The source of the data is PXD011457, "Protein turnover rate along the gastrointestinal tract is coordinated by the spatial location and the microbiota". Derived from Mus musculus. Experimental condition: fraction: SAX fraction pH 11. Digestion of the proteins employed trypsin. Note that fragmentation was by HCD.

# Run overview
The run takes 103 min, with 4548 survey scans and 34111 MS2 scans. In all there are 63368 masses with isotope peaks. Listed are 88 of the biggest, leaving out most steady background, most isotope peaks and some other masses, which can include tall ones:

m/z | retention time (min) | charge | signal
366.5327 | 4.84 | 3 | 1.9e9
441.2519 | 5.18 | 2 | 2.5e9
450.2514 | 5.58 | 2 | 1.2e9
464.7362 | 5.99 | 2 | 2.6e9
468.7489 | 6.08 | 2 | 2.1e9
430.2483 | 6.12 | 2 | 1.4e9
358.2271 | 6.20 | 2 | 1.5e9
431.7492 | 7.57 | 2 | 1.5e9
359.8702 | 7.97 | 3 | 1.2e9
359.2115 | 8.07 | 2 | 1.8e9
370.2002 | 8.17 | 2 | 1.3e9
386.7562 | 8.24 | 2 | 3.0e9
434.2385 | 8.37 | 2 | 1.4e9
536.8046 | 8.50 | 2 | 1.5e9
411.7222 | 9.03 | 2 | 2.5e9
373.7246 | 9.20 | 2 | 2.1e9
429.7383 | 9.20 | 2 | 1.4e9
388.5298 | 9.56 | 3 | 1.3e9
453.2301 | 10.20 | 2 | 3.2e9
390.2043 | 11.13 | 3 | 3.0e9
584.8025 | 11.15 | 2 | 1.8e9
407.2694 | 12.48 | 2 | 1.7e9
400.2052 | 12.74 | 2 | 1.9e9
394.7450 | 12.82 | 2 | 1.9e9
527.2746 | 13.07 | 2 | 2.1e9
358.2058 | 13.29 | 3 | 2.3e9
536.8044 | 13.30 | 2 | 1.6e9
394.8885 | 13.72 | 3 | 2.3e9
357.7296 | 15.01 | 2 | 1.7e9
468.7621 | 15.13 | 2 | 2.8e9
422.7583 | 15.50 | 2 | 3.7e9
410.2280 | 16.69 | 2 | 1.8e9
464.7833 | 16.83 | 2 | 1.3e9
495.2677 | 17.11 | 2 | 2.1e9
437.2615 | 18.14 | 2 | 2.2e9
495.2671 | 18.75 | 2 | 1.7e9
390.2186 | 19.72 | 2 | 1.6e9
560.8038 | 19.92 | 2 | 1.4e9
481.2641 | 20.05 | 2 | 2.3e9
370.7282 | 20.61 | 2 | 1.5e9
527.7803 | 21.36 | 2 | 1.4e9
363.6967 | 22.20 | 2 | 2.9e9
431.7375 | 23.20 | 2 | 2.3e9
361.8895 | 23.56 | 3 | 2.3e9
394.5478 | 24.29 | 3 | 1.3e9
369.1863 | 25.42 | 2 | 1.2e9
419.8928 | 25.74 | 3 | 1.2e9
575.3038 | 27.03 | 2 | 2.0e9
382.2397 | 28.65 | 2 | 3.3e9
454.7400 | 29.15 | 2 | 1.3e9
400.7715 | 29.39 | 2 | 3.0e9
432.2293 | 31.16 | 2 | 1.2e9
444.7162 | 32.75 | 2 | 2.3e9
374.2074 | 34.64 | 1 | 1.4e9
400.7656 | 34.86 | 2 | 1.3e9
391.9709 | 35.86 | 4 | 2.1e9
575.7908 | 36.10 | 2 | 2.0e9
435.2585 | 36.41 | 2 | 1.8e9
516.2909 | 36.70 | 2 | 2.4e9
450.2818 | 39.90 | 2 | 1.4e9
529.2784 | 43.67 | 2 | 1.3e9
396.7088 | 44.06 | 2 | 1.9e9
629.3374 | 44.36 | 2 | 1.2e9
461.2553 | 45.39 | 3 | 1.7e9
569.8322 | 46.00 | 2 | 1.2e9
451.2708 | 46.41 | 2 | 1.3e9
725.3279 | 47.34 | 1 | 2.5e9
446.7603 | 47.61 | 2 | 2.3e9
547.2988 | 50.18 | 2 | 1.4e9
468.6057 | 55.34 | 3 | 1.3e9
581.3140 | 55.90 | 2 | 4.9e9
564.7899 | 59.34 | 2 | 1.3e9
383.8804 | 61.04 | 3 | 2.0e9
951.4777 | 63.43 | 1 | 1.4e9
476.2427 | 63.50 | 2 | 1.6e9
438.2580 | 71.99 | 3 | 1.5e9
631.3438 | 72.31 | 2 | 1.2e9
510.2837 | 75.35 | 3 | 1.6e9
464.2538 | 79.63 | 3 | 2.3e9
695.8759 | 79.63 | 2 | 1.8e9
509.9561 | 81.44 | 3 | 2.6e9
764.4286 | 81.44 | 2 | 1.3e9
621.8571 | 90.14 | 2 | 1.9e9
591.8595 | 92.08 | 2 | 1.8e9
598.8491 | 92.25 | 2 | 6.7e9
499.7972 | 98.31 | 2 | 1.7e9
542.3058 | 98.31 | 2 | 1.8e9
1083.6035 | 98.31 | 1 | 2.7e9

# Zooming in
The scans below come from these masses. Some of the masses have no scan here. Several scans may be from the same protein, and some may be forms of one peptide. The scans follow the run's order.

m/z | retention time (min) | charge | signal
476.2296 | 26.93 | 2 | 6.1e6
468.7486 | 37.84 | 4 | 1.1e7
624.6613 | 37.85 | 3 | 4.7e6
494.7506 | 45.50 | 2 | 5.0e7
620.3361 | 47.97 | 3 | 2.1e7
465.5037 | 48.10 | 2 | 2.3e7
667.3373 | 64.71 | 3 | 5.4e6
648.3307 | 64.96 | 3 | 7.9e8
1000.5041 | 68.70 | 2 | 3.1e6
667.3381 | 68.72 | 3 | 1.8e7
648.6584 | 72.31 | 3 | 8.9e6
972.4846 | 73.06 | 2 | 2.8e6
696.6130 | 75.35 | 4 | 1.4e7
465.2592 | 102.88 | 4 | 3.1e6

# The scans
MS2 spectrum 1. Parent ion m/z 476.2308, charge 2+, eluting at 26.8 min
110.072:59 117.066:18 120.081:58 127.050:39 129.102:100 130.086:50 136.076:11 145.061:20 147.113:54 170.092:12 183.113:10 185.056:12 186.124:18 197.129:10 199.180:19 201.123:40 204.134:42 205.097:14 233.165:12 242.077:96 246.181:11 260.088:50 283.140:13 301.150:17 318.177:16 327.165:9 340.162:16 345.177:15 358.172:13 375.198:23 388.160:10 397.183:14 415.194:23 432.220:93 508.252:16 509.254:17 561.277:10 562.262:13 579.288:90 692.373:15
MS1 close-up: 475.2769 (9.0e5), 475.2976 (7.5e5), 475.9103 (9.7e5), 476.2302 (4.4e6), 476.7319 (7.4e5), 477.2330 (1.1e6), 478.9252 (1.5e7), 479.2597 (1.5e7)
Peak annotations: a2 (117.066), Imm-F (120.081), b2-18 (127.050), y1-18 (129.102), y1-17 (130.086), b2 (145.061), y1 (147.113), y2-18 (186.124), y2 (204.134), int FG (205.097), b3-18 (242.077), b3 (260.088), y3-17 (301.150), y3 (318.177), y4-17 (358.172), y4 (375.198), y5-17 (415.194), y5 (432.220), y6-17 (562.262), y6 (579.288), y7 (692.373)
Matches:
1. GSDLFGGNGK 99%

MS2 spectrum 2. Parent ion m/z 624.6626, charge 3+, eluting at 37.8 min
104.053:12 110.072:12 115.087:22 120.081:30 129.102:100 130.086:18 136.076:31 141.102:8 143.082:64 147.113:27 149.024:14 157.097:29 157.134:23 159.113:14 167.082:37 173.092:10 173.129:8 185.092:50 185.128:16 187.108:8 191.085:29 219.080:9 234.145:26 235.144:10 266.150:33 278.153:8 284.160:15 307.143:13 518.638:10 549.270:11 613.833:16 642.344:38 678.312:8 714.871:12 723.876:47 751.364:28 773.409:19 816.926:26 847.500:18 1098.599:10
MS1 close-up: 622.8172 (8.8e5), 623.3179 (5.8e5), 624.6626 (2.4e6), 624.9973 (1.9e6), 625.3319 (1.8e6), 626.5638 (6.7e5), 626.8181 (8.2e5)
Peak annotations: Imm-H (110.072), a2 (115.087), y1-18 (129.102), y1-17 (130.086), Imm-Y (136.076), b2 (143.082), y1 (147.113), int PS-28 (157.097), int SV-28 (159.113), int PS-18 (167.082), int PS (185.092), int SV (187.108), y2 (234.145), int PSV-18 (266.150), int PSV (284.160), y13^2 (613.833), y14^2 (642.344), y15-18^2 (714.871), y15^2 (723.876), y16^2 (773.409), y17^2 (816.926), y8 (847.500), y11 (1098.599)
Matches:
1. AAPSVYGGAGGHGTRISVSK 99%

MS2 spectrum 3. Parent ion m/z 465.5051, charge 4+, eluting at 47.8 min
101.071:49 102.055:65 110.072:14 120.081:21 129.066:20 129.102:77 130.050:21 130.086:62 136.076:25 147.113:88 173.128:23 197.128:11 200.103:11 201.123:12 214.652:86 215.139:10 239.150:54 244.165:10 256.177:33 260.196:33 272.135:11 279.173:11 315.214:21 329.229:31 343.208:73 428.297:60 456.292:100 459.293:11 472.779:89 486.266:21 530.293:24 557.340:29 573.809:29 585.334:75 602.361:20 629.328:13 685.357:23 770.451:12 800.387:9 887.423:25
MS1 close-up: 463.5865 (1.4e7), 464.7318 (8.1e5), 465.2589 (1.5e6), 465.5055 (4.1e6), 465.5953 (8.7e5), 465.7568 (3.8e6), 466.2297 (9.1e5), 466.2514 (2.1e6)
Peak annotations: Imm-Q (101.071), Imm-E (102.055), b2-17^2 (120.081), y1-18 (129.102), y1-17 (130.086), y1 (147.113), int SL-28 (173.128), int AQ (200.103), int SL (201.123), b2-17 (239.150), b2 (256.177), y2 (260.196), a3 (315.214), b3 (343.208), a4 (428.297), b4 (456.292), y4 (459.293), y8^2 (472.779), int RSLE (486.266), y9^2 (530.293), a5 (557.340), y10^2 (573.809), b5 (585.334), y11-17^2 (629.328)
Matches:
1. VRSLEQSN[Deamidated]SRLEAQIK 98%

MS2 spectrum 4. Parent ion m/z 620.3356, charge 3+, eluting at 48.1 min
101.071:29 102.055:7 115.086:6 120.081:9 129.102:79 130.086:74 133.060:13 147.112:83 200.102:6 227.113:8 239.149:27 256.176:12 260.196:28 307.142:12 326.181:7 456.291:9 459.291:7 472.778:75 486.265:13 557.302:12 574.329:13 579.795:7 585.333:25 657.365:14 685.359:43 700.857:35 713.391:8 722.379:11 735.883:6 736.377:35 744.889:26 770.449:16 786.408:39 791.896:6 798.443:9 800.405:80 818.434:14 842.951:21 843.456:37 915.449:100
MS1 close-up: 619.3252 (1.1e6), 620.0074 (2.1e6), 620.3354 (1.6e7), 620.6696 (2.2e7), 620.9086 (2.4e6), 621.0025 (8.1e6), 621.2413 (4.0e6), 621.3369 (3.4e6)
Same neutral mass as scan 3, in a different charge state and at about the same time. Shared peaks include scan 3's b2, b4, b5, y1, y2, y4 and y8^2.
Peak annotations: Imm-Q (101.071), Imm-E (102.055), b2-17^2 (120.081), y1-18 (129.102), y1-17 (130.086), y1 (147.112), int AQ (200.102), b2-17 (239.149), b2 (256.176), y2 (260.196), b3-17 (326.181), b4 (456.291), y4 (459.291), y8^2 (472.778), int RSLE (486.265), b10^2 (579.795), b5 (585.333), b12^2 (700.857), b6 (713.391), b13^2 (736.377), b14-17^2 (791.896), b14^2 (800.405), b8 (915.449)
Matches:
1. VRSLEQSN[Deamidated]SRLEAQIK 99%

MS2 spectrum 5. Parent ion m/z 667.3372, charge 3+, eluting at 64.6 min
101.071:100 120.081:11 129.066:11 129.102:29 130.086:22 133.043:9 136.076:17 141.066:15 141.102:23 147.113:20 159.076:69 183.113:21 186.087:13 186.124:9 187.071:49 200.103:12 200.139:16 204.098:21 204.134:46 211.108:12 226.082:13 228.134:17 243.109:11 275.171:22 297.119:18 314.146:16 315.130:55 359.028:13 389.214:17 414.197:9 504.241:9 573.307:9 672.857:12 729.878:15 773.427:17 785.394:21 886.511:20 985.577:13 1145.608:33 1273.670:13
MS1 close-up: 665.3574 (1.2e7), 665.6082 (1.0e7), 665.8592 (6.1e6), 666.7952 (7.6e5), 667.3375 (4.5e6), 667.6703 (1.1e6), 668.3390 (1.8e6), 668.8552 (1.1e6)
Peak annotations: no ion series assigned
Matches: unassigned

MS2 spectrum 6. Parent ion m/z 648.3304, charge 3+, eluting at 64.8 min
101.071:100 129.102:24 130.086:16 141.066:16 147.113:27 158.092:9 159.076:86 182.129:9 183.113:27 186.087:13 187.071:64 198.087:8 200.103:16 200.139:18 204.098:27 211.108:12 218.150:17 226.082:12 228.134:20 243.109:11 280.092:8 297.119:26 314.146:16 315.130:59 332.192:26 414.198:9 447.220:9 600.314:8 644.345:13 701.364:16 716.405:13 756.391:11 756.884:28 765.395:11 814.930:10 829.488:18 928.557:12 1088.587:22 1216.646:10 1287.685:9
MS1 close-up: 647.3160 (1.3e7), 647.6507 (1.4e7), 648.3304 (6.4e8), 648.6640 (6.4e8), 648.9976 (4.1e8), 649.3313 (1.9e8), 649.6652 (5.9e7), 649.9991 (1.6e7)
Peak annotations: Imm-Q (101.071), y1-18 (129.102), y1-17 (130.086), y1 (147.113), int NA-28 (158.092), a2 (159.076), int NA (186.087), b2 (187.071), int AQ (200.103), y2-18 (200.139), y2 (218.150), int QV (228.134), int QN (243.109), b3-18 (297.119), int QNA (314.146), b3 (315.130), y3 (332.192), b4 (414.198), y4 (447.220), y10-17^2 (600.314), y11^2 (644.345), y12^2 (701.364), y6 (716.405), y13-18^2 (756.391), y13-17^2 (756.884), y13^2 (765.395), y14^2 (814.930), y7 (829.488), y8 (928.557), y9 (1088.587), y10 (1216.646), y11 (1287.685)
Matches:
1. DAQVQNAQC[Carbamidomethyl]VLRIDNAK 99%

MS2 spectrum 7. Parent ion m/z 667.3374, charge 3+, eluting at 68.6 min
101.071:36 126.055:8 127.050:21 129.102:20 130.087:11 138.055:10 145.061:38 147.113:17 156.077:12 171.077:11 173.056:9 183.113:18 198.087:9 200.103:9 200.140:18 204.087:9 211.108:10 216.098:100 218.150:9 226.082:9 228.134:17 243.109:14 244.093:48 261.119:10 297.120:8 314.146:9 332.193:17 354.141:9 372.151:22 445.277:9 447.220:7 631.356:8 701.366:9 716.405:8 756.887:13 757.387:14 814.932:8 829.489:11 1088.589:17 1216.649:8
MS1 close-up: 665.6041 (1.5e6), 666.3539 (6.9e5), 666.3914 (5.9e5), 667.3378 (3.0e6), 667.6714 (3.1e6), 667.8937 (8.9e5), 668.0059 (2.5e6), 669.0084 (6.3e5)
Against scan 6, the neutral mass is about 57.02 Da heavier. The peaks in common include scan 6's y3, y4, y6, y7, y9, y10, y12^2 and y14^2. Moved by the same mass: scan 6's b2 to 244.093, b3 to 372.151.
Peak annotations: Imm-Q (101.071), y1-18 (129.102), y1-17 (130.087), a1 (145.061), y1 (147.113), b1 (173.056), int AQ (200.103), y2-18 (200.140), a2 (216.098), y2 (218.150), b2-18 (226.082), int QV (228.134), int QN (243.109), b2 (244.093), int QNA (314.146), y3 (332.193), b3-18 (354.141), b3 (372.151), y4 (447.220), y12^2 (701.366), y6 (716.405), y13-17^2 (756.887), y13-17^2 13C (757.387), y14^2 (814.932), y7 (829.489), y9 (1088.589), y10 (1216.649)
Matches:
1. [Carbamidomethyl]-DAQVQNAQC[Carbamidomethyl]VLRIDNAK 85%

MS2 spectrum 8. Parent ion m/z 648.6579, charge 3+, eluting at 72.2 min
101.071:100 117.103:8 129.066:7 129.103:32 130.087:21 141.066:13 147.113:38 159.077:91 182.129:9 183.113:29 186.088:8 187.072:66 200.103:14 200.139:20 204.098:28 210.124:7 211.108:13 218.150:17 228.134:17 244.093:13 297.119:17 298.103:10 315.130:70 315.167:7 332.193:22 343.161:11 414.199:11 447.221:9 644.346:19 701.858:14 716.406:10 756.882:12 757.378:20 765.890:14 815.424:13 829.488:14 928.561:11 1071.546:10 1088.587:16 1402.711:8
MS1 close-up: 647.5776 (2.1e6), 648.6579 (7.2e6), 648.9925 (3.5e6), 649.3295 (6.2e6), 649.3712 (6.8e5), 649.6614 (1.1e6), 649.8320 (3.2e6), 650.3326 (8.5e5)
Compared with scan 6, this peptide measures about 0.98 Da heavier. The peaks in common include that scan's y2, y3, y4, y6, y7, y8, y9 and y11^2. Moved by the same mass, divided by the ion's charge: scan 6's y12^2 to 701.858, y13^2 to 765.890, y14^2 to 815.424.
Peak annotations: Imm-Q (101.071), y1-18 (129.103), y1-17 (130.087), y1 (147.113), a2 (159.077), int NA (186.088), b2 (187.072), int AQ (200.103), y2-18 (200.139), y2 (218.150), int QV (228.134), int QN[Deamidated] (244.093), b3-18 (297.119), b3-17 (298.103), b3 (315.130), y3-17 (315.167), y3 (332.193), int VQN[Deamidated] (343.161), b4 (414.199), y4 (447.221), y11^2 (644.346), y12^2 (701.858), y6 (716.406), y13-18^2 (756.882), y13-17^2 (757.378), y13^2 (765.890), y14^2 (815.424), y7 (829.488), y8 (928.561), y9 (1088.587), y12 (1402.711)
Matches:
1. DAQVQN[Deamidated]AQC[Carbamidomethyl]VLRIDNAK 98%

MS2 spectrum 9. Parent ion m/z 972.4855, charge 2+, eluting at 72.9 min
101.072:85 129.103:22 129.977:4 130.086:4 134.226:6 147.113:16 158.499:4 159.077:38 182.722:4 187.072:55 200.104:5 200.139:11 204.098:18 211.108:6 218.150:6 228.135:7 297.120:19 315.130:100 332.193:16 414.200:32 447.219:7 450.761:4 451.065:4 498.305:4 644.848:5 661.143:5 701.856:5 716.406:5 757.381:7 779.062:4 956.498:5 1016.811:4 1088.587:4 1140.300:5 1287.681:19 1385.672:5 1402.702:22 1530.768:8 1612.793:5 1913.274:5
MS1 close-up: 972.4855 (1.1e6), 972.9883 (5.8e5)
Same neutral mass as scan 8, at another charge. Recurring here: scan 8's y1, y2, y3, y4, y6, y9, y12 and y12^2.
Peak annotations: Imm-Q (101.072), y1-18 (129.103), y1-17 (130.086), y1 (147.113), a2 (159.077), b2 (187.072), int AQ (200.104), y2-18 (200.139), y2 (218.150), int QV (228.135), b3-18 (297.120), b3 (315.130), y3 (332.193), b4 (414.200), y4 (447.219), int LRID (498.305), y12^2 (701.856), y6 (716.406), y13-17^2 (757.381), y9 (1088.587), y11 (1287.681), y12-17 (1385.672), y12 (1402.702), y13 (1530.768), b14 (1612.793)
Matches:
1. DAQVQN[Deamidated]AQC[Carbamidomethyl]VLRIDNAK 98%

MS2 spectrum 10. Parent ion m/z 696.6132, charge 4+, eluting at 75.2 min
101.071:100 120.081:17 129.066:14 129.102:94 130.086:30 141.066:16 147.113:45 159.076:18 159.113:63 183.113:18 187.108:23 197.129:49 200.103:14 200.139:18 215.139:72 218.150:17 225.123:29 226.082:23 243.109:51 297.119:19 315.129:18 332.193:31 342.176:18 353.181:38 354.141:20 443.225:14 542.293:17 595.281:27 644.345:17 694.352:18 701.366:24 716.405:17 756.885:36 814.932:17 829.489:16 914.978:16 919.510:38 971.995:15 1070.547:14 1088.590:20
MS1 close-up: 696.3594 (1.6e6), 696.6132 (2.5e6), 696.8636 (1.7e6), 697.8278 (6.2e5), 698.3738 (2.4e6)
Peak annotations: Imm-Q (101.071), y1-18 (129.102), y1-17 (130.086), y1 (147.113), int AQ (200.103), y2-18 (200.139), a2 (215.139), y2 (218.150), b2-18 (225.123), int QN (243.109), int DAQ (315.129), y3 (332.193), int NQV (342.176), b3-18 (353.181), int KDAQ (443.225), y5-18 (542.293), b5-18 (595.281), y11^2 (644.345), b6-18 (694.352), y12^2 (701.366), y6 (716.405), y13-17^2 (756.885), y14^2 (814.932), y7 (829.489), y17^2 (971.995), y9 (1088.590)
Matches:
1. ELQNQVKDAQVQNAQC[Carbamidomethyl]VLRIDNAK with an M+1 precursor 90%

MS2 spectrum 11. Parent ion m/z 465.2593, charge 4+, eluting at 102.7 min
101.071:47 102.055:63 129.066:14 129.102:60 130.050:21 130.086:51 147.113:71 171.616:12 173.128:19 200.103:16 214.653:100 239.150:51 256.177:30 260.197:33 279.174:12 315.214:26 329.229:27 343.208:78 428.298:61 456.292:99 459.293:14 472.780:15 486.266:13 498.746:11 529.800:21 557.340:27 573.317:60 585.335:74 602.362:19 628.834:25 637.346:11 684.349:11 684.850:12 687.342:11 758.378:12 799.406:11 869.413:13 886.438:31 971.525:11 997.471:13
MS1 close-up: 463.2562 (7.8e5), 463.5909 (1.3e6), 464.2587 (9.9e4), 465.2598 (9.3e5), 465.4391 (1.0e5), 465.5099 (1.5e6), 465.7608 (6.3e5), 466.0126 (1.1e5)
Compared with scan 4, the neutral mass is about 0.98 Da lighter. Recurring here: scan 4's b2, b4, b5, y1, y2, y4 and y8^2.
Peak annotations: Imm-Q (101.071), Imm-E (102.055), y1-18 (129.102), y1-17 (130.086), y1 (147.113), int AQ (200.103), b2-17 (239.150), b2 (256.177), y2 (260.197), a3 (315.214), b3 (343.208), a4 (428.298), b4 (456.292), y4 (459.293), y8^2 (472.780), int RSLE (486.266), y9^2 (529.800), a5 (557.340), y10^2 (573.317), b5 (585.335), y11-17^2 (628.834), y11^2 (637.346)
Matches:
1. VRSLEQSNSRLEAQIK 99%

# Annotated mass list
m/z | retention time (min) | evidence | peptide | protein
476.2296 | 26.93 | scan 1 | GSDLFGGNGK | Krt20 (or a close relative)
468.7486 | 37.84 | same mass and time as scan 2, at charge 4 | AAPSVYGGAGGHGTRISVSK | Krt20 (or a close relative)
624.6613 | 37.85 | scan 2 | AAPSVYGGAGGHGTRISVSK | Krt20 (or a close relative)
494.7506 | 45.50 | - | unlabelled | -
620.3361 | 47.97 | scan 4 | VRSLEQSN[Deamidated]SRLEAQIK | Krt20 (or a close relative)
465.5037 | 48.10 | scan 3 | VRSLEQSN[Deamidated]SRLEAQIK | Krt20 (or a close relative)
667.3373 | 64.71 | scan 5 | unlabelled | -
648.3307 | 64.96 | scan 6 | DAQVQNAQC[Carbamidomethyl]VLRIDNAK | Krt20 (or a close relative)
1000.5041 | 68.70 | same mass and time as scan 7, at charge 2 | [Carbamidomethyl]-DAQVQNAQC[Carbamidomethyl]VLRIDNAK | Krt20 (or a close relative)
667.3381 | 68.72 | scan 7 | [Carbamidomethyl]-DAQVQNAQC[Carbamidomethyl]VLRIDNAK | Krt20 (or a close relative)
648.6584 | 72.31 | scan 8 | DAQVQN[Deamidated]AQC[Carbamidomethyl]VLRIDNAK | Krt20 (or a close relative)
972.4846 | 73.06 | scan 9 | DAQVQN[Deamidated]AQC[Carbamidomethyl]VLRIDNAK | Krt20 (or a close relative)
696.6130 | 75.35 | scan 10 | ELQNQVKDAQVQNAQC[Carbamidomethyl]VLRIDNAK with an M+1 precursor | Krt20 (or a close relative)
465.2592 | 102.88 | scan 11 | VRSLEQSNSRLEAQIK | Krt20 (or a close relative)

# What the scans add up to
- Scans 1, 2, 3, 4, 6, 7, 8, 9, 10 and 11: 5 peptides of Keratin, type I cytoskeletal 20 (Krt20, Q9D312). These scans cover residues 38-57, 69-78, 95-110 and 133-156 of its 431 residues.